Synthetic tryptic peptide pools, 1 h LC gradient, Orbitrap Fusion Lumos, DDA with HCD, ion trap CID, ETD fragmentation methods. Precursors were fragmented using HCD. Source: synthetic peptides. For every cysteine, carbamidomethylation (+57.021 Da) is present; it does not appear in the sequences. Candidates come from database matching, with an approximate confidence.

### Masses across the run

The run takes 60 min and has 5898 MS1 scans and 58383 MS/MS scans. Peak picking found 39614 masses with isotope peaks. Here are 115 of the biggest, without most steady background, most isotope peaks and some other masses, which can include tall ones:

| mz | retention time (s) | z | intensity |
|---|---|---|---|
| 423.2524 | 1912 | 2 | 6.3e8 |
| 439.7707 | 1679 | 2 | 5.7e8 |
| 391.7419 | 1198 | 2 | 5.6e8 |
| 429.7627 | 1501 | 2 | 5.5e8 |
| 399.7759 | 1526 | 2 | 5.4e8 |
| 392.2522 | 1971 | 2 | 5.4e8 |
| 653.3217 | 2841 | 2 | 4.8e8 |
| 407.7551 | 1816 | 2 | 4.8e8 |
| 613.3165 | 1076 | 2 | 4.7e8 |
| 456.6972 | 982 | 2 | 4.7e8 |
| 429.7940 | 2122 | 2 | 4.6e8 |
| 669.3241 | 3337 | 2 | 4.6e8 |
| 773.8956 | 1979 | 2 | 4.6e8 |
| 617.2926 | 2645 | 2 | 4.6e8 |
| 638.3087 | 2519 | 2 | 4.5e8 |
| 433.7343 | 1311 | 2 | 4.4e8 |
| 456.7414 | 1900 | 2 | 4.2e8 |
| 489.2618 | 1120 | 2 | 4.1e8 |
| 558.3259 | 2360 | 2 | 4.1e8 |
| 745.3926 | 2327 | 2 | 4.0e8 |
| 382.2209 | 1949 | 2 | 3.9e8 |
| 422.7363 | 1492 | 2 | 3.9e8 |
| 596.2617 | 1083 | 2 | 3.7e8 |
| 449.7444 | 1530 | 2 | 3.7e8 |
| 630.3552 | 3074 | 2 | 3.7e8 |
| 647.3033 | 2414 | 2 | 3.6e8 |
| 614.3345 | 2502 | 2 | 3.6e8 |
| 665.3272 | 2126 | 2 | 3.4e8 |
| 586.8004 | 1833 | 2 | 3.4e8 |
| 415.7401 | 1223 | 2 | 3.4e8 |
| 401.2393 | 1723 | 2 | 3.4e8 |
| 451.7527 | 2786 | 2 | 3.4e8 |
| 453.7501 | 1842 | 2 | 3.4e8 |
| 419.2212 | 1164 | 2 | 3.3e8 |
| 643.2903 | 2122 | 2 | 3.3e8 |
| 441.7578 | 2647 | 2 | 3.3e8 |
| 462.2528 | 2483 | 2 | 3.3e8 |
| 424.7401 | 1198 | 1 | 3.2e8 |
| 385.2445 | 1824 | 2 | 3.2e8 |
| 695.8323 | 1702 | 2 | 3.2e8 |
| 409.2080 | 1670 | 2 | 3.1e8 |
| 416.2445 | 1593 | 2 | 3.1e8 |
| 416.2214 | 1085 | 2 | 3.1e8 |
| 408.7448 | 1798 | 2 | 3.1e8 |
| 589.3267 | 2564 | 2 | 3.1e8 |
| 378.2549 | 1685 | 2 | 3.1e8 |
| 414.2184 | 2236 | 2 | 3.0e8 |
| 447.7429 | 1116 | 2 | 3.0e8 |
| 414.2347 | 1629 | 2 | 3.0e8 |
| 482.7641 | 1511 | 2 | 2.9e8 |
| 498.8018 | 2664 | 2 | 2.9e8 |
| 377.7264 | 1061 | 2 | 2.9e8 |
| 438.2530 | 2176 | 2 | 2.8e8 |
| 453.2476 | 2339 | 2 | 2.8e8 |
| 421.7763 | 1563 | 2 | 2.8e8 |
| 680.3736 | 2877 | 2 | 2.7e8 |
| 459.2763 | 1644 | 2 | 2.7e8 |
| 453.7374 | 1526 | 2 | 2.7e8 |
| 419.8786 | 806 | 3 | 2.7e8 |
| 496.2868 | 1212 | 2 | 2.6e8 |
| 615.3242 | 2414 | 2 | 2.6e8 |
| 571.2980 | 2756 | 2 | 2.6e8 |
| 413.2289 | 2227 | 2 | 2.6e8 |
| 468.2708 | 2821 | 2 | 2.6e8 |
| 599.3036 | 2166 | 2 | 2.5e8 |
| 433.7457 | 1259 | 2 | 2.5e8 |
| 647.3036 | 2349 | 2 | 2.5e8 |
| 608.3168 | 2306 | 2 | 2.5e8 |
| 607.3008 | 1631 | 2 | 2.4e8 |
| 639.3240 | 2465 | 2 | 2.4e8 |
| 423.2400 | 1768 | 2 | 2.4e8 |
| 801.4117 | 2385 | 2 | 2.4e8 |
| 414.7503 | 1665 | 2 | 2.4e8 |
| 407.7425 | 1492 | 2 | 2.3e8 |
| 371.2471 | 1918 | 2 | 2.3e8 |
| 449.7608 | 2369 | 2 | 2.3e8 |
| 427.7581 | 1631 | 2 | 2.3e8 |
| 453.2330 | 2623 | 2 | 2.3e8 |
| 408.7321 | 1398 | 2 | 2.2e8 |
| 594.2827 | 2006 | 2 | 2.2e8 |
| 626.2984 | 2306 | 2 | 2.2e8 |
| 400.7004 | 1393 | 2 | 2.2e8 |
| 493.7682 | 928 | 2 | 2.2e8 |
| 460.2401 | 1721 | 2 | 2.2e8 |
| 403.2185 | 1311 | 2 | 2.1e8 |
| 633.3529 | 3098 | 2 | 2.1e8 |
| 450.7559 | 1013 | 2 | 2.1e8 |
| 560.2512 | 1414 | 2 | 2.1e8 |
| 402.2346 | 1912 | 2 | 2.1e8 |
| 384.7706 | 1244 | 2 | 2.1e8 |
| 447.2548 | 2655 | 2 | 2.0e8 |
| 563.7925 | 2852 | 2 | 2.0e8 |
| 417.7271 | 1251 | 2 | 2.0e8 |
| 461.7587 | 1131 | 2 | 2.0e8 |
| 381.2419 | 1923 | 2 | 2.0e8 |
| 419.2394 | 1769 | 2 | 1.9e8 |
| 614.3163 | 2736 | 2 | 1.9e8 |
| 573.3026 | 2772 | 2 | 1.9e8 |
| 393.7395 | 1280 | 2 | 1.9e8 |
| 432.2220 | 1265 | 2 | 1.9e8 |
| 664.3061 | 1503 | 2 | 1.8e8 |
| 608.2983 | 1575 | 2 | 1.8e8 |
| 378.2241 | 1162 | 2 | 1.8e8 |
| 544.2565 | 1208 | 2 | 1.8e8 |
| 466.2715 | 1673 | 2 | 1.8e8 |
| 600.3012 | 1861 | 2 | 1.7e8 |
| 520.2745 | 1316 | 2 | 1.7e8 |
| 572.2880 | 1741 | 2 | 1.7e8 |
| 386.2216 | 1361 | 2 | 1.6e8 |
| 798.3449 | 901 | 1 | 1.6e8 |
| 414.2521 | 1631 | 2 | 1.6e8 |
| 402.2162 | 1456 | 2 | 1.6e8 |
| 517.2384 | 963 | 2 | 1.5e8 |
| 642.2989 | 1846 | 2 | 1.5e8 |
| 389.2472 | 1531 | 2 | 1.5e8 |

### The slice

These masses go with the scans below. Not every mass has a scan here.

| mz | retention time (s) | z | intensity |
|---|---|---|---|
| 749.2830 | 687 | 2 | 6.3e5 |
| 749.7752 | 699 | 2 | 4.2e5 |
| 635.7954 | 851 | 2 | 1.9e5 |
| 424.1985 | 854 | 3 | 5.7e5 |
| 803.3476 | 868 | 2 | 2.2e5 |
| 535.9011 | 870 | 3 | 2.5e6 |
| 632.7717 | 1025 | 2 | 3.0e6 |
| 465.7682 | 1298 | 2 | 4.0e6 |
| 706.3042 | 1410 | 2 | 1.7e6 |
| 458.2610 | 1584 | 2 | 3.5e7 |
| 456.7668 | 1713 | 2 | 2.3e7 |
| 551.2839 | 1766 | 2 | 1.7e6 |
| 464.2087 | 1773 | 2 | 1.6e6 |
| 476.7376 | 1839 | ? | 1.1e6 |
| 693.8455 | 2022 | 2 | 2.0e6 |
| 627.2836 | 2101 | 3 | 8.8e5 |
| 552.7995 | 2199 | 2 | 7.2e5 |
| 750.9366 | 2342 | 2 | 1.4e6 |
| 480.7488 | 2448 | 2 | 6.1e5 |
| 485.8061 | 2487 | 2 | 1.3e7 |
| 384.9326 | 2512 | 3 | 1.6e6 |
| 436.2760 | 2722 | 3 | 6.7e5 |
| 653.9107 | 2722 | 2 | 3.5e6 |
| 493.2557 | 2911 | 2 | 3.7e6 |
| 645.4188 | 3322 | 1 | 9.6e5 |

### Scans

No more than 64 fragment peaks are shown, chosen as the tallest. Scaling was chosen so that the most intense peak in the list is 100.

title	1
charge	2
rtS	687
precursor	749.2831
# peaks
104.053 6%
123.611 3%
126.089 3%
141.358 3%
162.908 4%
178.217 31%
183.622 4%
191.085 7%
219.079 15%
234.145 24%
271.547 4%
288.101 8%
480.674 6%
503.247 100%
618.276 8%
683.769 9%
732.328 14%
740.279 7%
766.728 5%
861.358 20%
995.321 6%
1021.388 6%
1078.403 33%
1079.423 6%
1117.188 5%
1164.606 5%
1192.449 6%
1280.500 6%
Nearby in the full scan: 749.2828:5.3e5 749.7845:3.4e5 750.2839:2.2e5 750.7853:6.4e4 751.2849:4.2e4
Candidates, best first:
1. MSSNGCENDPGDSK, 0.99
Explained peaks: [(104.05, "imm(M)"), (191.09, "a2"), (219.08, "b2"), (234.15, "y2"), (288.10, "b3-H2O"), (503.25, "y5"), (618.28, "y6"), (683.77, "y13^2"), (740.28, "precursor-H2O^2"), (861.36, "y8"), (995.32, "b9"), (1021.39, "y9"), (1078.40, "y10"), (1192.45, "y11")]

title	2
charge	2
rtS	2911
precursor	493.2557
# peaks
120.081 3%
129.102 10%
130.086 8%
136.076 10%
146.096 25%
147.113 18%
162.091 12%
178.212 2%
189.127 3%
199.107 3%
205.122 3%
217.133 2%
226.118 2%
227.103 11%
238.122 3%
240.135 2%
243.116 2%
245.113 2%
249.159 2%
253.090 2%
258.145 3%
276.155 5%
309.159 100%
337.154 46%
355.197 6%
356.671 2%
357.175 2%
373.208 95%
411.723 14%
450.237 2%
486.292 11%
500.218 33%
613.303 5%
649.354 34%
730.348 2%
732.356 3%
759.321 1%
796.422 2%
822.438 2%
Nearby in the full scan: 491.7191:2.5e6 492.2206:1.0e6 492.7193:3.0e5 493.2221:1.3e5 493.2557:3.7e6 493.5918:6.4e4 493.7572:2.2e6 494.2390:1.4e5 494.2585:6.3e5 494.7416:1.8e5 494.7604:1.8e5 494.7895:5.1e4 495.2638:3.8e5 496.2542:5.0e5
Candidates, best first:
1. [Delta:H(2)C(2)]-YFYIPEK, 0.85
Explained peaks: [(120.08, "imm(F)"), (129.10, "y1-H2O"), (130.09, "y1-NH3"), (136.08, "imm(Y)"), (147.11, "y1"), (162.09, "a1"), (199.11, "internal PE-CO"), (227.10, "internal PE"), (258.15, "y2-H2O"), (276.16, "y2"), (309.16, "a2"), (337.15, "b2"), (355.20, "y3-H2O"), (373.21, "y3"), (486.29, "y4"), (500.22, "b3"), (613.30, "b4"), (649.35, "y5"), (796.42, "y6")]

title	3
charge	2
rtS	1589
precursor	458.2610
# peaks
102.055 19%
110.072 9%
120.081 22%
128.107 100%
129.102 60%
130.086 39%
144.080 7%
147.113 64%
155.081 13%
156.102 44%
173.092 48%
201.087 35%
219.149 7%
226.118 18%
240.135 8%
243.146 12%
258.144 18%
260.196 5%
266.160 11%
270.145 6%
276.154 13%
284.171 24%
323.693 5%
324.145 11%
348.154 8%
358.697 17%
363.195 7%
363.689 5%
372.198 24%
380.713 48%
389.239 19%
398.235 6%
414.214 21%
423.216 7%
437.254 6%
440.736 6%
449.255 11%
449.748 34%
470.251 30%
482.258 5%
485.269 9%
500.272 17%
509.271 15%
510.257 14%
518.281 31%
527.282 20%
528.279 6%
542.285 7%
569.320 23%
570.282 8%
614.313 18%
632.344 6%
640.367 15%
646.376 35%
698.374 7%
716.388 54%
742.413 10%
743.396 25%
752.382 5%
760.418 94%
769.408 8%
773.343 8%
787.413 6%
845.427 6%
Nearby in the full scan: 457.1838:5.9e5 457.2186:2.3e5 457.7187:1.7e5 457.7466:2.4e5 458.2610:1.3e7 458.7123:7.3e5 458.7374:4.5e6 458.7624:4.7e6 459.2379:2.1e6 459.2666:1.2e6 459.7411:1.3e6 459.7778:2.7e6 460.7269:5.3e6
Candidates, best first:
1. [Acetyl]-LNKEIEK, 0.45
2. [Acetyl]-LNKELEK, 0.45
Mass alone cannot separate the I and L versions.
Explained peaks, assuming the first: [(102.06, "imm(E)"), (128.11, "a1"), (129.10, "y1-H2O"), (130.09, "y1-NH3"), (147.11, "y1"), (156.10, "b1"), (243.15, "internal NK"), (258.14, "y2-H2O"), (270.15, "b2"), (276.15, "y2"), (323.69, "y5^2"), (372.20, "y6-NH3^2"), (380.71, "y6^2"), (389.24, "y3"), (398.24, "b3"), (449.26, "precursor-H2O^2"), (449.75, "precursor-NH3^2"), (485.27, "internal NKEI"), (500.27, "y4-H2O"), (509.27, "b4-H2O"), (510.26, "b4-NH3"), (518.28, "y4"), (527.28, "b4"), (640.37, "b5"), (646.38, "y5"), (742.41, "y6-H2O"), (743.40, "y6-NH3"), (752.38, "b6-NH3"), (760.42, "y6"), (769.41, "b6")]

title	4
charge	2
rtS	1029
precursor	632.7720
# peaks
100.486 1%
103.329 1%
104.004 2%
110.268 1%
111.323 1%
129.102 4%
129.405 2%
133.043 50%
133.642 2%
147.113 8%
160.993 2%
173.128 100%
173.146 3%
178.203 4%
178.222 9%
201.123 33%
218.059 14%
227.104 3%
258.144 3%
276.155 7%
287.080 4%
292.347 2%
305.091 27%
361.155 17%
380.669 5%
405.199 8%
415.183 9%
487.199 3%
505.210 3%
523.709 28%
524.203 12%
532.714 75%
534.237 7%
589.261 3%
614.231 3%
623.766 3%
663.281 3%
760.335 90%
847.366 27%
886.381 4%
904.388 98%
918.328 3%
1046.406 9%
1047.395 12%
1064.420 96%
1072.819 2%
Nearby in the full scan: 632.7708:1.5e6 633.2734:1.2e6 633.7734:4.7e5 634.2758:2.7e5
Candidates, best first:
1. SLCGSPEEEEK, 0.99
Explained peaks: [(129.10, "y1-H2O"), (133.04, "imm(C(cam))"), (147.11, "y1"), (173.13, "a2"), (201.12, "b2"), (218.06, "internal CG"), (227.10, "internal PE"), (258.14, "y2-H2O"), (276.16, "y2"), (287.08, "internal CGS-H2O"), (305.09, "internal CGS"), (361.16, "b3"), (380.67, "y6^2"), (405.20, "y3"), (415.18, "y7-H2O^2"), (487.20, "b5-H2O"), (505.21, "b5"), (523.71, "y9-H2O^2"), (524.20, "y9-NH3^2"), (532.71, "y9^2"), (534.24, "y4"), (589.26, "y10^2"), (614.23, "internal PEEEE"), (623.77, "precursor-H2O^2"), (663.28, "y5"), (760.34, "y6"), (847.37, "y7"), (886.38, "y8-H2O"), (904.39, "y8"), (1046.41, "y9-H2O"), (1047.40, "y9-NH3"), (1064.42, "y9")]

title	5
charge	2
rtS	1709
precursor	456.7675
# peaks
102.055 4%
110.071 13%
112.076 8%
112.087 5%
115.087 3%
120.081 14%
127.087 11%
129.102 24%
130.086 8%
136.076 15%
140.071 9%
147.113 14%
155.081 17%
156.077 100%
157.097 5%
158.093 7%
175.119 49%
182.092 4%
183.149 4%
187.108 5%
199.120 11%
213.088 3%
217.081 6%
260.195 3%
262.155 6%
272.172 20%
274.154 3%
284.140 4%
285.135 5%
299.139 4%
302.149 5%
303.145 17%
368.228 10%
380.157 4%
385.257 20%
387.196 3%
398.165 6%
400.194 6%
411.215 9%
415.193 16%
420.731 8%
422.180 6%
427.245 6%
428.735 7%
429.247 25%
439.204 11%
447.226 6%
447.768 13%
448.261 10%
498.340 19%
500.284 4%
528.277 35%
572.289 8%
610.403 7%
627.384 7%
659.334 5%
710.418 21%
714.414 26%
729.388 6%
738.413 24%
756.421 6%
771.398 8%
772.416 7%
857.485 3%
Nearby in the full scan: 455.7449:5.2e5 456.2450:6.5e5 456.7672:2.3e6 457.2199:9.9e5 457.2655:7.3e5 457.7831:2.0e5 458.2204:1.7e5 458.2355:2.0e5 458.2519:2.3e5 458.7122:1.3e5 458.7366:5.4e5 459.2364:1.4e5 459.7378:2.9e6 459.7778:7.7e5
Candidates, best first:
1. [Acetyl]-RSELPLR, 0.45
2. [Acetyl]-RSELPIR, 0.45
Mass alone cannot separate the I and L versions.
Explained peaks, assuming the first: [(102.06, "imm(E)"), (112.09, "imm(R-NH3)"), (158.09, "y1-NH3"), (175.12, "y1"), (199.12, "b1"), (368.23, "y3-NH3"), (385.26, "y3"), (387.20, "a3"), (398.17, "b3-NH3"), (415.19, "b3"), (498.34, "y4"), (500.28, "a4"), (528.28, "b4"), (627.38, "y5"), (710.42, "a6"), (714.41, "y6"), (738.41, "b6")]

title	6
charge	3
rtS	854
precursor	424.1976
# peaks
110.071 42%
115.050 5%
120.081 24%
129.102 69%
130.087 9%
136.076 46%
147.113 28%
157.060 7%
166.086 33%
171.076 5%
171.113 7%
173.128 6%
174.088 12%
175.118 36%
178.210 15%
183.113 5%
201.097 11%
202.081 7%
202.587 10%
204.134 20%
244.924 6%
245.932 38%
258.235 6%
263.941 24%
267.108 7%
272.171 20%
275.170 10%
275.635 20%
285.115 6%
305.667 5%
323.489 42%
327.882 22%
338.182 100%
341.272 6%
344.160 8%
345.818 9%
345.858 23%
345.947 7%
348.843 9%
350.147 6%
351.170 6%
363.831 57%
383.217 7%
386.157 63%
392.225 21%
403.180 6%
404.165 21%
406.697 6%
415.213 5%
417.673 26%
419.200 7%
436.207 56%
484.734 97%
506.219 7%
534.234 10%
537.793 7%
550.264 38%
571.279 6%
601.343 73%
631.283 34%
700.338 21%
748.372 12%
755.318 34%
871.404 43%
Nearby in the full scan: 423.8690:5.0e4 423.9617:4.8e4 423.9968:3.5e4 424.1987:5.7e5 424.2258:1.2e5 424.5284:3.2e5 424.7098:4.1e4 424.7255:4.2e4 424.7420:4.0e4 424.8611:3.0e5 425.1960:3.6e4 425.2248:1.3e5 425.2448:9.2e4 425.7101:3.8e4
Candidates, best first:
1. NSTPPSHPDYR, 0.99
Explained peaks: [(110.07, "imm(H)"), (136.08, "imm(Y)"), (174.09, "a2"), (175.12, "y1"), (202.08, "b2"), (275.64, "y4^2"), (285.12, "b3-H2O"), (323.49, "y8^3"), (338.18, "y2"), (344.16, "y5^2"), (350.15, "internal HPD"), (436.21, "y7^2"), (484.73, "y8^2"), (534.23, "internal PSHPD"), (550.26, "y4"), (631.28, "internal PPSHPD"), (871.40, "y7")]

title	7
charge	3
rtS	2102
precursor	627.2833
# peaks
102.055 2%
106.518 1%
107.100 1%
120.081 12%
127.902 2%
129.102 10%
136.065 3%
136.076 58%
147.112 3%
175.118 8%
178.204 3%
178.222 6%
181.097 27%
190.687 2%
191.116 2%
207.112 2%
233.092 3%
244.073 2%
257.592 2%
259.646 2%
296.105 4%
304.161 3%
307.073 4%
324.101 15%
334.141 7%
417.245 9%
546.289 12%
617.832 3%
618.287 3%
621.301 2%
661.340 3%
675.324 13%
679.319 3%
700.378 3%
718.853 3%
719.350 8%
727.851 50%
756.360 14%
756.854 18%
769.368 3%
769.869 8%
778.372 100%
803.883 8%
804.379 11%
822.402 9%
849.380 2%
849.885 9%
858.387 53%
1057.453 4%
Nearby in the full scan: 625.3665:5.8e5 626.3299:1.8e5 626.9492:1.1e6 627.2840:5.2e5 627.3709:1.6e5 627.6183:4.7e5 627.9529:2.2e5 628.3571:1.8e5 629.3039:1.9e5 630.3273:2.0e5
Candidates, best first:
1. YCTPRYSEFEELER via the M+1 peak, 0.99
Explained peaks: [(102.06, "imm(E)"), (120.08, "imm(F)"), (136.08, "imm(Y)"), (175.12, "y1"), (296.11, "a2"), (304.16, "y2"), (324.10, "b2"), (417.25, "y3"), (546.29, "y4"), (675.32, "y5"), (679.32, "y10^2"), (718.85, "y11-H2O^2"), (719.35, "y11-H2O^2 iso1"), (727.85, "y11^2"), (769.37, "y12-H2O^2"), (769.87, "y12-NH3^2"), (778.37, "y12^2"), (804.38, "y6-H2O"), (822.40, "y6"), (849.38, "y13-H2O^2"), (849.89, "y13-NH3^2"), (858.39, "y13^2"), (1057.45, "b8")]

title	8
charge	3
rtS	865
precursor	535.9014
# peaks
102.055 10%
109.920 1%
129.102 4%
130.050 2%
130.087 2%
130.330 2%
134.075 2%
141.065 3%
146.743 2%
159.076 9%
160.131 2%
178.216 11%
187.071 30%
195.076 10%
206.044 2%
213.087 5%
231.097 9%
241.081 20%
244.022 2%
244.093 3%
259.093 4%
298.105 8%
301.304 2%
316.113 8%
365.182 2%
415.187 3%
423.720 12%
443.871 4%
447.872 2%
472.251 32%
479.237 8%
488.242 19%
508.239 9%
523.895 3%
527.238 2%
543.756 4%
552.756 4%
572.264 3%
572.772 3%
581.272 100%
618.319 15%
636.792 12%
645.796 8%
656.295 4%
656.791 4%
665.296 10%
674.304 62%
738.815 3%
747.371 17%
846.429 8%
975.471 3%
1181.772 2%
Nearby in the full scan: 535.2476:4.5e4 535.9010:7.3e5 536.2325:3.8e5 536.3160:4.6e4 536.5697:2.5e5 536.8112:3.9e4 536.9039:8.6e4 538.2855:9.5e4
Candidates, best first:
1. EEGEGEEVEGEREK, 0.99
Explained peaks: [(102.06, "a1"), (129.10, "y1-H2O"), (130.09, "y1-NH3"), (159.08, "internal EG-CO"), (187.07, "internal EG"), (231.10, "a2"), (241.08, "b2-H2O"), (244.09, "internal GEG"), (259.09, "b2"), (298.11, "b3-H2O"), (316.11, "b3"), (365.18, "y6-H2O^2"), (423.72, "y7^2"), (479.24, "y8-H2O^2"), (488.24, "y8^2"), (543.76, "y9-H2O^2"), (552.76, "y9^2"), (572.26, "y10-H2O^2"), (581.27, "y10^2"), (618.32, "y5"), (636.79, "y11-H2O^2"), (645.80, "y11^2"), (665.30, "y12-H2O^2"), (674.30, "y12^2"), (738.82, "y13^2"), (747.37, "y6"), (846.43, "y7"), (975.47, "y8")]

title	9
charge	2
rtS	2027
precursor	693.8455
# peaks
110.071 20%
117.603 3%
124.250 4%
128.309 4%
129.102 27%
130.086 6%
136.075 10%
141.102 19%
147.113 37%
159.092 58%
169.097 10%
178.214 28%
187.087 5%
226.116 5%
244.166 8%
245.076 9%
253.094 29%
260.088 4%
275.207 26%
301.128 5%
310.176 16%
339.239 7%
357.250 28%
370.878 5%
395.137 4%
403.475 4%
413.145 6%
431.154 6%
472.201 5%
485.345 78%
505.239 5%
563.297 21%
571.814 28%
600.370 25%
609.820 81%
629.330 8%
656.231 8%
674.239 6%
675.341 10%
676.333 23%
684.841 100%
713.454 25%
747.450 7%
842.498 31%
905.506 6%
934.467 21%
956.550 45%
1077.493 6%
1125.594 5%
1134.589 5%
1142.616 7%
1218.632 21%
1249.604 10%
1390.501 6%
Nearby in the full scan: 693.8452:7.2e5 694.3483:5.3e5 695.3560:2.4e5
Candidates, best first:
1. EDWNEIDPIKK, 0.90
Explained peaks: [(129.10, "y1-H2O"), (130.09, "y1-NH3"), (147.11, "y1"), (159.09, "imm(W)"), (245.08, "b2"), (275.21, "y2"), (301.13, "internal WN"), (339.24, "internal PIK"), (413.15, "b3-H2O"), (431.15, "b3"), (472.20, "internal NEID"), (485.35, "y4"), (563.30, "y9-NH3^2"), (571.81, "y9^2"), (600.37, "y5"), (629.33, "y10^2"), (656.23, "b5-H2O"), (674.24, "b5"), (684.84, "precursor-H2O^2"), (713.45, "y6"), (842.50, "y7"), (956.55, "y8"), (1125.59, "y9-NH3"), (1142.62, "y9")]

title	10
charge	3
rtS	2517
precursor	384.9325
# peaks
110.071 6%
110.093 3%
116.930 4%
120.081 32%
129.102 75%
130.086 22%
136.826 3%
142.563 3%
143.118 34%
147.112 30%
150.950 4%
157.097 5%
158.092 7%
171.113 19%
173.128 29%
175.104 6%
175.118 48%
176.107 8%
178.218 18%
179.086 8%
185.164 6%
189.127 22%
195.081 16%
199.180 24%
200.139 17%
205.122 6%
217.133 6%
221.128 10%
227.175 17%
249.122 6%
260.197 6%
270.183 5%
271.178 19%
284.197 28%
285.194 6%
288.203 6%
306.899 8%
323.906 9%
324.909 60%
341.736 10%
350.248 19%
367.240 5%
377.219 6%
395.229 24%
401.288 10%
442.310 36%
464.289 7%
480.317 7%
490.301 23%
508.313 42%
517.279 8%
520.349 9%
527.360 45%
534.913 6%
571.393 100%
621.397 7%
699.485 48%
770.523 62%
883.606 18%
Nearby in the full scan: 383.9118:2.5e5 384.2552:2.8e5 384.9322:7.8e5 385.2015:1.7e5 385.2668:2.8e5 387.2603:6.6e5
Candidates, best first:
1. VGILAKGLLLR, 0.99
Explained peaks: [(129.10, "a2"), (143.12, "internal GI-CO"), (157.10, "b2"), (158.09, "y1-NH3"), (171.11, "internal GI"), (175.12, "y1"), (199.18, "internal IL-CO"), (200.14, "internal AK"), (227.18, "internal IL"), (270.18, "b3"), (271.18, "y2-NH3"), (284.20, "internal GIL"), (288.20, "y2"), (341.74, "y6-NH3^2"), (350.25, "y6^2"), (401.29, "y3"), (442.31, "y8^2"), (527.36, "y10^2"), (571.39, "y5"), (699.49, "y6"), (770.52, "y7"), (883.61, "y8")]

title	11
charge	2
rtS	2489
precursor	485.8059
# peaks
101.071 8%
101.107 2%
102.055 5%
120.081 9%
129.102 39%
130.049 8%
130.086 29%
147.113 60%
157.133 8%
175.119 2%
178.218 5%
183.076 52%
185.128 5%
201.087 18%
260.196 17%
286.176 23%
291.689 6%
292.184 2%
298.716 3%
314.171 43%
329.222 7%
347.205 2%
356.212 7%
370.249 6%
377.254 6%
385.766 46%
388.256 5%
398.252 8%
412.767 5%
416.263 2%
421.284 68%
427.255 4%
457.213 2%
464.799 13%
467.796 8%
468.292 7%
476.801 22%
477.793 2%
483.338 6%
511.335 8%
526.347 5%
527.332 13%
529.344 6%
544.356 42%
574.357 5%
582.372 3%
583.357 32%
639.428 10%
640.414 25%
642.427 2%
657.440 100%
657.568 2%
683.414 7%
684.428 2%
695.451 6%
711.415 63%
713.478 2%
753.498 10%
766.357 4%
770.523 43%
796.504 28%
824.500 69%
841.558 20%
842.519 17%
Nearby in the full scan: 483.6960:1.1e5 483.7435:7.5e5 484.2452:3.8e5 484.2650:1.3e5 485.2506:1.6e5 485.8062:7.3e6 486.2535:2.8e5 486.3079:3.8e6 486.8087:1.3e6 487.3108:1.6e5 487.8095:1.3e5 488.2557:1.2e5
Candidates, best first:
1. [Acetyl]-SALLRQIK, 0.90
Explained peaks: [(101.07, "imm(Q)"), (101.11, "imm(K)"), (102.06, "a1"), (129.10, "y1-H2O"), (130.05, "b1"), (130.09, "y1-NH3"), (147.11, "y1"), (157.13, "internal AL-CO"), (183.08, "b2-H2O"), (185.13, "internal AL"), (201.09, "b2"), (260.20, "y2"), (286.18, "a3"), (292.18, "b5^2"), (314.17, "b3"), (329.22, "y5^2"), (347.21, "b6-H2O^2"), (356.21, "b6^2"), (377.25, "y6-NH3^2"), (385.77, "y6^2"), (388.26, "y3"), (398.25, "internal LRQ"), (412.77, "y7-NH3^2"), (421.28, "y7^2"), (427.26, "b4"), (476.80, "precursor-H2O^2"), (511.34, "internal LLRQ"), (526.35, "y4-H2O"), (527.33, "y4-NH3"), (544.36, "y4"), (583.36, "b5"), (640.41, "y5-NH3"), (657.44, "y5"), (711.42, "b6"), (753.50, "y6-NH3"), (770.52, "y6"), (796.50, "a7"), (824.50, "b7"), (841.56, "y7")]

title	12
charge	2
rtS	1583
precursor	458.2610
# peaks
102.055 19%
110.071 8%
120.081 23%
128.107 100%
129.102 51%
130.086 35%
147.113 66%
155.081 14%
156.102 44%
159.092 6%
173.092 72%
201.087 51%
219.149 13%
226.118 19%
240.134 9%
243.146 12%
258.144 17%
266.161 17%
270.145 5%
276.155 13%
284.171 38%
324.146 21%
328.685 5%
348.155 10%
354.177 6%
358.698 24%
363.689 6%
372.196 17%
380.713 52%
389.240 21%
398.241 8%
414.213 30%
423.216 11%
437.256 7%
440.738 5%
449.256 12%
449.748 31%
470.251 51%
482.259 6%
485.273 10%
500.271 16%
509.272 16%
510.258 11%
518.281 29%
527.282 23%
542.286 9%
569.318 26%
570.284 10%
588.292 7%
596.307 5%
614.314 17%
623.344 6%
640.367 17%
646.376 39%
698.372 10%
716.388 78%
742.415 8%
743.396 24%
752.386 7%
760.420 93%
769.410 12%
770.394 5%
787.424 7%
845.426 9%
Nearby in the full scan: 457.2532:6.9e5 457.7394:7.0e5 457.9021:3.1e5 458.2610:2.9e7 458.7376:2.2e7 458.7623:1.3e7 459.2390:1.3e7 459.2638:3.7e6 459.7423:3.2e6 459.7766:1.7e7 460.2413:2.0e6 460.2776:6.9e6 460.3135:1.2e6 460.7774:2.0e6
Candidates, best first:
1. [Acetyl]-LNKEIEK, 0.45
2. [Acetyl]-LNKELEK, 0.45
Mass alone cannot separate the I and L versions.
Explained peaks, assuming the first: [(102.06, "imm(E)"), (128.11, "a1"), (129.10, "y1-H2O"), (130.09, "y1-NH3"), (147.11, "y1"), (156.10, "b1"), (243.15, "internal NK"), (258.14, "y2-H2O"), (270.15, "b2"), (276.16, "y2"), (372.20, "y6-NH3^2"), (380.71, "y6^2"), (389.24, "y3"), (398.24, "b3"), (449.26, "precursor-H2O^2"), (449.75, "precursor-NH3^2"), (485.27, "internal NKEI"), (500.27, "y4-H2O"), (509.27, "b4-H2O"), (510.26, "b4-NH3"), (518.28, "y4"), (527.28, "b4"), (623.34, "b5-NH3"), (640.37, "b5"), (646.38, "y5"), (742.42, "y6-H2O"), (743.40, "y6-NH3"), (752.39, "b6-NH3"), (760.42, "y6"), (769.41, "b6")]

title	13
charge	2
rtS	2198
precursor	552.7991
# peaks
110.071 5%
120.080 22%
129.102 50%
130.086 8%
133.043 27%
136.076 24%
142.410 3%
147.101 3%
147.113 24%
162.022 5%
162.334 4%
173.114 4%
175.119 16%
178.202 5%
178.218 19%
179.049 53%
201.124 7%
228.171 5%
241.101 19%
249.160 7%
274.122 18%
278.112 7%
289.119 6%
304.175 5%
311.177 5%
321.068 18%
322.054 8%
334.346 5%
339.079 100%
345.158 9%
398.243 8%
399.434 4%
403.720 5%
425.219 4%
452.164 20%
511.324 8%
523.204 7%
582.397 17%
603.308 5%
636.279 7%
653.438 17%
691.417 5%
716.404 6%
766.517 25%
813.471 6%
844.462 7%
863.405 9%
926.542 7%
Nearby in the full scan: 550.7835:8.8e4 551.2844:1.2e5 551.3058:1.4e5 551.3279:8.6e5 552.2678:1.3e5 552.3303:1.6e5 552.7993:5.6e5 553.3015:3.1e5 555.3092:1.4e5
Candidates, best first:
1. VKQLLALCC, 0.99
Explained peaks: [(133.04, "imm(C(cam))"), (179.05, "y1"), (228.17, "b2"), (321.07, "y2-H2O"), (339.08, "y2"), (345.16, "internal ALC"), (452.16, "y3"), (523.20, "y4"), (582.40, "b5"), (636.28, "y5"), (653.44, "b6"), (766.52, "b7"), (926.54, "b8")]

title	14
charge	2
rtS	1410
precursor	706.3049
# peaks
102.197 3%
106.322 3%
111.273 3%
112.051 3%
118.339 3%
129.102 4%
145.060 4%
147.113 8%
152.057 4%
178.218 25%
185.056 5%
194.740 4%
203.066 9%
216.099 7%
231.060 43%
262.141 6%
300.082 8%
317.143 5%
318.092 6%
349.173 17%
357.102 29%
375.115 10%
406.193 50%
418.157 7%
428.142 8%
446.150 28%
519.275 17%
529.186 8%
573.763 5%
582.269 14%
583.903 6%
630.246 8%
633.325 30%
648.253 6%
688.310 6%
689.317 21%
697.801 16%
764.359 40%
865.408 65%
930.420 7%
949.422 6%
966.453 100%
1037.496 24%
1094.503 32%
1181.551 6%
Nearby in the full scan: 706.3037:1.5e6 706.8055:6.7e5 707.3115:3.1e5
Candidates, best first:
1. DDSGATTMNIGSDK, 0.99
Explained peaks: [(129.10, "y1-H2O"), (145.06, "internal SG"), (147.11, "y1"), (203.07, "a2"), (216.10, "internal SGA"), (231.06, "b2"), (262.14, "y2"), (300.08, "b3-H2O"), (317.14, "internal SGAT"), (318.09, "b3"), (349.17, "y3"), (357.10, "b4-H2O"), (375.12, "b4"), (406.19, "y4"), (418.16, "a5"), (428.14, "b5-H2O"), (446.15, "b5"), (519.28, "y5"), (529.19, "b6-H2O"), (582.27, "y12-H2O^2"), (630.25, "b7-H2O"), (633.33, "y6"), (648.25, "b7"), (697.80, "precursor-NH3^2"), (764.36, "y7"), (865.41, "y8"), (949.42, "y9-NH3"), (966.45, "y9"), (1037.50, "y10"), (1094.50, "y11"), (1181.55, "y12")]

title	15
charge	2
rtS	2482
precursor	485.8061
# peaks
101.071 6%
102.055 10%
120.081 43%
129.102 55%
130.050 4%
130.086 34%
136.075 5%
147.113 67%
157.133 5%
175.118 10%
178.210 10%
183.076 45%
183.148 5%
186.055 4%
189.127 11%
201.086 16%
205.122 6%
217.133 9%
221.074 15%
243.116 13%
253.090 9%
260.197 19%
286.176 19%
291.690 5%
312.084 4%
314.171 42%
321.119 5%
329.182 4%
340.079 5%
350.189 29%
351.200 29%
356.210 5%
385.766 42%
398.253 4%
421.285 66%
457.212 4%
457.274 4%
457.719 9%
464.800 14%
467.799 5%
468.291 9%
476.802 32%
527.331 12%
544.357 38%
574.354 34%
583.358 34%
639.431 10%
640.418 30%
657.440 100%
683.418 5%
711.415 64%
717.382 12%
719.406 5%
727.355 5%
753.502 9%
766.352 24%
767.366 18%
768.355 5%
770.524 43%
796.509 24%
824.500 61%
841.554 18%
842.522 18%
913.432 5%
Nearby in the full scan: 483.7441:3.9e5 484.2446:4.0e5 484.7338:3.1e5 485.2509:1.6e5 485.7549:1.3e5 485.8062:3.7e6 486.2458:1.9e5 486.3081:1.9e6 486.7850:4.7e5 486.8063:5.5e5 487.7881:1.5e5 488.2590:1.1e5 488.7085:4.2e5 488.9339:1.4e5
Same precursor as scan 11 and at about the same time. Shared peaks include that scan's y1, y2, y4, y5, y6, y6^2, y7 and y7^2.
Candidates, best first:
1. [Acetyl]-SALLRQIK, 0.90
Explained peaks: [(101.07, "imm(Q)"), (102.06, "a1"), (129.10, "y1-H2O"), (130.05, "b1"), (130.09, "y1-NH3"), (147.11, "y1"), (183.08, "b2-H2O"), (201.09, "b2"), (260.20, "y2"), (286.18, "a3"), (314.17, "b3"), (356.21, "b6^2"), (385.77, "y6^2"), (398.25, "internal LRQ"), (421.29, "y7^2"), (476.80, "precursor-H2O^2"), (527.33, "y4-NH3"), (544.36, "y4"), (583.36, "b5"), (640.42, "y5-NH3"), (657.44, "y5"), (683.42, "a6"), (711.42, "b6"), (753.50, "y6-NH3"), (770.52, "y6"), (796.51, "a7"), (824.50, "b7"), (841.55, "y7")]

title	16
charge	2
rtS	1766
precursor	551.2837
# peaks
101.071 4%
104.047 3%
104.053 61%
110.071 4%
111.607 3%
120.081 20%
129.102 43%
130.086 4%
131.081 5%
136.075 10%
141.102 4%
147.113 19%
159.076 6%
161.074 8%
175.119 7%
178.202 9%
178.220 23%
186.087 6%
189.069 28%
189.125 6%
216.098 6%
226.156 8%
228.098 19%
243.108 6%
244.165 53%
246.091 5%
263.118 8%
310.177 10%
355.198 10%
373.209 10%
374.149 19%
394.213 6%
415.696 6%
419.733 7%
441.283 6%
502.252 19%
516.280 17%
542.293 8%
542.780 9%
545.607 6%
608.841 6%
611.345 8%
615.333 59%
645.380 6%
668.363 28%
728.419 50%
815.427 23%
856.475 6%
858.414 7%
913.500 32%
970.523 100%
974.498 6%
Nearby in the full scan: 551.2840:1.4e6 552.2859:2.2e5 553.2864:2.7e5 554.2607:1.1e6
Candidates, best first:
1. MGGQLLEEPK, 0.99
Explained peaks: [(101.07, "imm(Q)"), (104.05, "imm(M)"), (129.10, "y1-H2O"), (130.09, "y1-NH3"), (147.11, "y1"), (161.07, "a2"), (186.09, "internal GQ"), (189.07, "b2"), (226.16, "y2-H2O"), (243.11, "internal GGQ"), (244.17, "y2"), (246.09, "b3"), (355.20, "y3-H2O"), (373.21, "y3"), (374.15, "b4"), (419.73, "y7-H2O^2"), (502.25, "y4"), (615.33, "y5"), (728.42, "y6"), (856.48, "y7"), (858.41, "b8"), (913.50, "y8"), (970.52, "y9")]

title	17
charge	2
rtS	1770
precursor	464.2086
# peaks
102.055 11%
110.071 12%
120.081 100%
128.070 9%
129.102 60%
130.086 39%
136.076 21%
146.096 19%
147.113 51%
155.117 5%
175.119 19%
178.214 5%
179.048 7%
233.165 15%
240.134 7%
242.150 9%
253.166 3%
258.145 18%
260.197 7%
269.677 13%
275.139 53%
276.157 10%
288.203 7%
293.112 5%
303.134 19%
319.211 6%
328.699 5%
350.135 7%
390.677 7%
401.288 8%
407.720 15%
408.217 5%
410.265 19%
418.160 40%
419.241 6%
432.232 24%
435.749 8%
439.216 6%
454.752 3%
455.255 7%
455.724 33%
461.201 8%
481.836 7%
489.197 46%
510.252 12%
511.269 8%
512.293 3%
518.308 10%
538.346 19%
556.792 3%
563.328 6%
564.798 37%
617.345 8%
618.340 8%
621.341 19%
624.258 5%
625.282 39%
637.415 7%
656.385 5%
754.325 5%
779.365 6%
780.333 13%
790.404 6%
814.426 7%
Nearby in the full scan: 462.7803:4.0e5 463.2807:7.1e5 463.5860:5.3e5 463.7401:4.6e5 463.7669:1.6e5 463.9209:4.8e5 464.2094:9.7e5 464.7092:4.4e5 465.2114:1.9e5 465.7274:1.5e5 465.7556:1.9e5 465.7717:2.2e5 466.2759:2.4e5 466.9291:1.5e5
Candidates, best first:
1. [Delta:H(2)C(2)]-FEDAYEK, 0.90
Explained peaks: [(102.06, "imm(E)"), (120.08, "imm(F)"), (129.10, "y1-H2O"), (130.09, "y1-NH3"), (136.08, "imm(Y)"), (146.10, "a1"), (147.11, "y1"), (258.15, "y2-H2O"), (275.14, "a2"), (276.16, "y2"), (293.11, "internal YE"), (303.13, "b2"), (350.14, "internal DAY"), (418.16, "b3"), (439.22, "y3"), (461.20, "a4"), (489.20, "b4"), (510.25, "y4"), (625.28, "y5"), (754.33, "y6")]

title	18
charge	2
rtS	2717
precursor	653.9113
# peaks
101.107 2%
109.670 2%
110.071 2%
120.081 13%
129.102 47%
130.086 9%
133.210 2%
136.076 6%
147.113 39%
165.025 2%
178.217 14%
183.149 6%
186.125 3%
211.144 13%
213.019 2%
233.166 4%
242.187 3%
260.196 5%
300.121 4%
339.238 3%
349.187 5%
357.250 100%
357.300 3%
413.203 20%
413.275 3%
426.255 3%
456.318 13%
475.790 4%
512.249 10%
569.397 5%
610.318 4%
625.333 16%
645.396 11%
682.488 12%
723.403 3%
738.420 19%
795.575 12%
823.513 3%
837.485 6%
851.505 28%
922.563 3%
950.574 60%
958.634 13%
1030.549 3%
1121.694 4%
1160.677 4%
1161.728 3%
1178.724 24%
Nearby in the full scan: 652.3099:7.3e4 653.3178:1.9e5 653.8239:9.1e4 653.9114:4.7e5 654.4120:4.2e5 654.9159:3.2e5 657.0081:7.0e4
Candidates, best first:
1. KGYYIIIVPLK, 0.99
Explained peaks: [(101.11, "a1"), (129.10, "y1-H2O"), (130.09, "y1-NH3"), (136.08, "imm(Y)"), (147.11, "y1"), (183.15, "internal PL-CO"), (186.13, "b2"), (211.14, "internal PL"), (242.19, "y2-H2O"), (260.20, "y2"), (339.24, "y3-H2O"), (349.19, "b3"), (357.25, "y3"), (426.26, "b7^2"), (456.32, "y4"), (475.79, "b8^2"), (512.25, "b4"), (569.40, "y5"), (625.33, "b5"), (645.40, "precursor-NH3^2"), (682.49, "y6"), (738.42, "b6"), (795.58, "y7"), (823.51, "a7"), (851.51, "b7"), (950.57, "b8"), (958.63, "y8"), (1121.69, "y9"), (1178.72, "y10")]

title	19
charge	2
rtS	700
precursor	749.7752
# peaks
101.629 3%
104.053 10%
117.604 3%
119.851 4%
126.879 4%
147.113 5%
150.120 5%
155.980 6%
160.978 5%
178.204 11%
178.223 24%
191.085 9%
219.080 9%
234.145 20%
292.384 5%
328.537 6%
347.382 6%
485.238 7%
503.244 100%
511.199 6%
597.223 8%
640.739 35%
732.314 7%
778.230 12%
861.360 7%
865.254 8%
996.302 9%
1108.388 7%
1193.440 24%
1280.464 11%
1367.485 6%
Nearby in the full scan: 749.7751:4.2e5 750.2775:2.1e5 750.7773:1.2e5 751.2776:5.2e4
Against scan 1, this peptide measures about 0.98 Da heavier. Shared peaks include scan 1's b2, y2, y5 and y8. Shifted by that mass: that scan's b9 to 996.30, y11 to 1193.44.
Candidates, best first:
1. MSSN[Deamidated]GCENDPGDSK, 0.98
Explained peaks: [(104.05, "imm(M)"), (147.11, "y1"), (191.09, "a2"), (219.08, "b2"), (234.15, "y2"), (485.24, "y5-H2O"), (503.24, "y5"), (511.20, "y9^2"), (597.22, "y11^2"), (640.74, "y12^2"), (732.31, "y7"), (861.36, "y8"), (996.30, "b9"), (1193.44, "y11"), (1280.46, "y12"), (1367.49, "y13")]

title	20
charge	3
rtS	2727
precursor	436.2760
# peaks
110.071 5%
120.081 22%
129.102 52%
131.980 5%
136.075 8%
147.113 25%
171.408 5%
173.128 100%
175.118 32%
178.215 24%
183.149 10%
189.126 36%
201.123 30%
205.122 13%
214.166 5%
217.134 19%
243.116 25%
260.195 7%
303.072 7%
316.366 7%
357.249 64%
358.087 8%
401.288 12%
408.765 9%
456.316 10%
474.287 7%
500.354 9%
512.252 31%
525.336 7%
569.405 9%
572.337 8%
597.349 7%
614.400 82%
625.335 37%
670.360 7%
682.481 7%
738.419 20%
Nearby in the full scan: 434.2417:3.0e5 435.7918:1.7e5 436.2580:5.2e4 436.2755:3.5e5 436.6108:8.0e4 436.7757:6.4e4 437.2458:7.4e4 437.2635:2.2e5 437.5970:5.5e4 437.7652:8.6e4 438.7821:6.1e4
Same neutral mass as scan 18, in a different charge state and at about the same time. The peaks in common include scan 18's b5, b6, y1, y2, y3, y4, y5 and y6.
Candidates, best first:
1. KGYYIIIVPLK, 0.99
Explained peaks: [(129.10, "y1-H2O"), (136.08, "imm(Y)"), (147.11, "y1"), (260.20, "y2"), (357.25, "y3"), (456.32, "y4"), (512.25, "b4"), (569.41, "y5"), (572.34, "b10-NH3^2"), (625.34, "b5"), (682.48, "y6"), (738.42, "b6")]

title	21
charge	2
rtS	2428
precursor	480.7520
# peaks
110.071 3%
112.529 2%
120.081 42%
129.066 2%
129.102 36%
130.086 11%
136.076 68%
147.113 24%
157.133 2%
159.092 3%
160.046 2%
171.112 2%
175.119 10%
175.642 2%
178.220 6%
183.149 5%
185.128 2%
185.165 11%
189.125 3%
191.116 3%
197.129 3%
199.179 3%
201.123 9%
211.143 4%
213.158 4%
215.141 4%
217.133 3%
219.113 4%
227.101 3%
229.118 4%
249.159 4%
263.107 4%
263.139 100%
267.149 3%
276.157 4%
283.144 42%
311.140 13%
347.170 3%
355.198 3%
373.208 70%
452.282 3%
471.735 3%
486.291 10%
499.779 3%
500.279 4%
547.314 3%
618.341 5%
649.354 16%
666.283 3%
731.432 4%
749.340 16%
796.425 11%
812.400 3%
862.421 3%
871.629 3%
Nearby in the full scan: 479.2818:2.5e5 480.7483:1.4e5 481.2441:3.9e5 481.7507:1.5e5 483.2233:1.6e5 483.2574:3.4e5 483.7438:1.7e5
Candidates, best first:
1. YFYIPEK via the M+1 peak, 0.90
Explained peaks: [(120.08, "imm(F)"), (129.10, "y1-H2O"), (130.09, "y1-NH3"), (136.08, "imm(Y)"), (147.11, "y1"), (183.15, "internal IP-CO"), (211.14, "internal IP"), (227.10, "internal PE"), (276.16, "y2"), (283.14, "a2"), (311.14, "b2"), (355.20, "y3-H2O"), (373.21, "y3"), (471.74, "precursor-NH3^2"), (486.29, "y4"), (649.35, "y5"), (796.43, "y6")]

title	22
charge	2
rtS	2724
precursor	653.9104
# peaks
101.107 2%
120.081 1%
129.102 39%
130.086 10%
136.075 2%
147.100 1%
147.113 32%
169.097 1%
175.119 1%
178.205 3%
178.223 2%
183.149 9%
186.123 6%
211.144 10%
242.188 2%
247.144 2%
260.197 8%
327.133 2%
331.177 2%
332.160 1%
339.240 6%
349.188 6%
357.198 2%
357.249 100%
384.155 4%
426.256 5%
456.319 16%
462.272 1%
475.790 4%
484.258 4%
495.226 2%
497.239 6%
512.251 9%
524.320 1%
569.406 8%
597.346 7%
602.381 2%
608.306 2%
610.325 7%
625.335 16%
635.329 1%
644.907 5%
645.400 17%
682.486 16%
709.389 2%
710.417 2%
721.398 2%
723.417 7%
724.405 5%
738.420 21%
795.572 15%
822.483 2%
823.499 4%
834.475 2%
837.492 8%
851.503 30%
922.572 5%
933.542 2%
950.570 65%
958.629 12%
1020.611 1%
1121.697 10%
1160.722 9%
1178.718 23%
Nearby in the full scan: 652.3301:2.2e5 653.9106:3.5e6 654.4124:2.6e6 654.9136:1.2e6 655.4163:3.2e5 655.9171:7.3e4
Same neutral mass as scan 20, at another charge and at about the same time. The peaks in common include that scan's b5, b6, y1, y2, y3, y4, y5 and y6.
Candidates, best first:
1. KGYYIIIVPLK, 0.99
Explained peaks: [(101.11, "a1"), (129.10, "y1-H2O"), (130.09, "y1-NH3"), (136.08, "imm(Y)"), (147.11, "y1"), (169.10, "b2-NH3"), (183.15, "internal PL-CO"), (186.12, "b2"), (211.14, "internal PL"), (242.19, "y2-H2O"), (260.20, "y2"), (327.13, "internal YY"), (331.18, "b3-H2O"), (332.16, "b3-NH3"), (339.24, "y3-H2O"), (349.19, "b3"), (357.25, "y3"), (384.16, "internal GYY"), (426.26, "b7^2"), (456.32, "y4"), (475.79, "b8^2"), (484.26, "a4"), (495.23, "b4-NH3"), (497.24, "internal GYYI"), (512.25, "b4"), (524.32, "b9^2"), (569.41, "y5"), (608.31, "b5-NH3"), (625.34, "b5"), (644.91, "precursor-H2O^2"), (645.40, "precursor-NH3^2"), (682.49, "y6"), (721.40, "b6-NH3"), (738.42, "b6"), (795.57, "y7"), (834.48, "b7-NH3"), (851.50, "b7"), (922.57, "a8"), (933.54, "b8-NH3"), (950.57, "b8"), (958.63, "y8"), (1121.70, "y9"), (1178.72, "y10")]

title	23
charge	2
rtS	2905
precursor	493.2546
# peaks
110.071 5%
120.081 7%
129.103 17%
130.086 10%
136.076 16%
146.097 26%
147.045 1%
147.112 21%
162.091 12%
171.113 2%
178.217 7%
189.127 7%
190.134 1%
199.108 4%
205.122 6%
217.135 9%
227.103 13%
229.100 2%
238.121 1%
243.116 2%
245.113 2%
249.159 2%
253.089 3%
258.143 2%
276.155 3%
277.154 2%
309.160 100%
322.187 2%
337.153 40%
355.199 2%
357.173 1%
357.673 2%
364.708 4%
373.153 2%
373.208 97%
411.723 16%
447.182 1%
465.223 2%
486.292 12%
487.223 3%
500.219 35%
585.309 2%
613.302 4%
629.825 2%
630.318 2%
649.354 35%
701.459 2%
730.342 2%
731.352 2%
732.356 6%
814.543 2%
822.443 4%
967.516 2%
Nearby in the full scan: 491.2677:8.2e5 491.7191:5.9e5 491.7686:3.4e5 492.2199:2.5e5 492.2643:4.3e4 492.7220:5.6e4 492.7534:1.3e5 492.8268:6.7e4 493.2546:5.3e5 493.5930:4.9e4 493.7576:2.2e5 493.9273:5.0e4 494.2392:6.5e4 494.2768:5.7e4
The same neutral mass and time as scan 2, whose b2, b3, b4, y2, y3, y4 and y5 are here too. So it is probably the same peptide, though this scan can't settle it alone.
Candidates, best first: no peptide assigned

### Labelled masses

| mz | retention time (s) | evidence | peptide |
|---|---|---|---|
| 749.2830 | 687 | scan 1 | MSSNGCENDPGDSK |
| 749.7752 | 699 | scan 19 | MSSN[Deamidated]GCENDPGDSK |
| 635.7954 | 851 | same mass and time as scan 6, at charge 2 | NSTPPSHPDYR |
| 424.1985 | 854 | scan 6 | NSTPPSHPDYR |
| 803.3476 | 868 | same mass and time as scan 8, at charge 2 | EEGEGEEVEGEREK |
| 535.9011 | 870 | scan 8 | EEGEGEEVEGEREK |
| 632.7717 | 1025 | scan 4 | SLCGSPEEEEK |
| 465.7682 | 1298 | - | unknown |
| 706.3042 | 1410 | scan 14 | DDSGATTMNIGSDK |
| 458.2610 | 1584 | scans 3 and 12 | [Acetyl]-LNKEIEK (I or L uncertain) |
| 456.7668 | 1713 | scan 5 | [Acetyl]-RSELPLR (I or L uncertain) |
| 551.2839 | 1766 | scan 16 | MGGQLLEEPK |
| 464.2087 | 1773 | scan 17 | [Delta:H(2)C(2)]-FEDAYEK |
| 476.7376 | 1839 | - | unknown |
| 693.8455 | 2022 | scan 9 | EDWNEIDPIKK |
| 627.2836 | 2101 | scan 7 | YCTPRYSEFEELER via the M+1 peak |
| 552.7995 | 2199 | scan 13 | VKQLLALCC |
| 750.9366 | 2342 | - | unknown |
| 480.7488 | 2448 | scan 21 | YFYIPEK via the M+1 peak |
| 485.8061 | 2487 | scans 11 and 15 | [Acetyl]-SALLRQIK |
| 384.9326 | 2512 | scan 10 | VGILAKGLLLR |
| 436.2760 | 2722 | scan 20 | KGYYIIIVPLK |
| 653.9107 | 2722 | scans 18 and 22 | KGYYIIIVPLK |
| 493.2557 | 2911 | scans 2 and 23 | [Delta:H(2)C(2)]-YFYIPEK |
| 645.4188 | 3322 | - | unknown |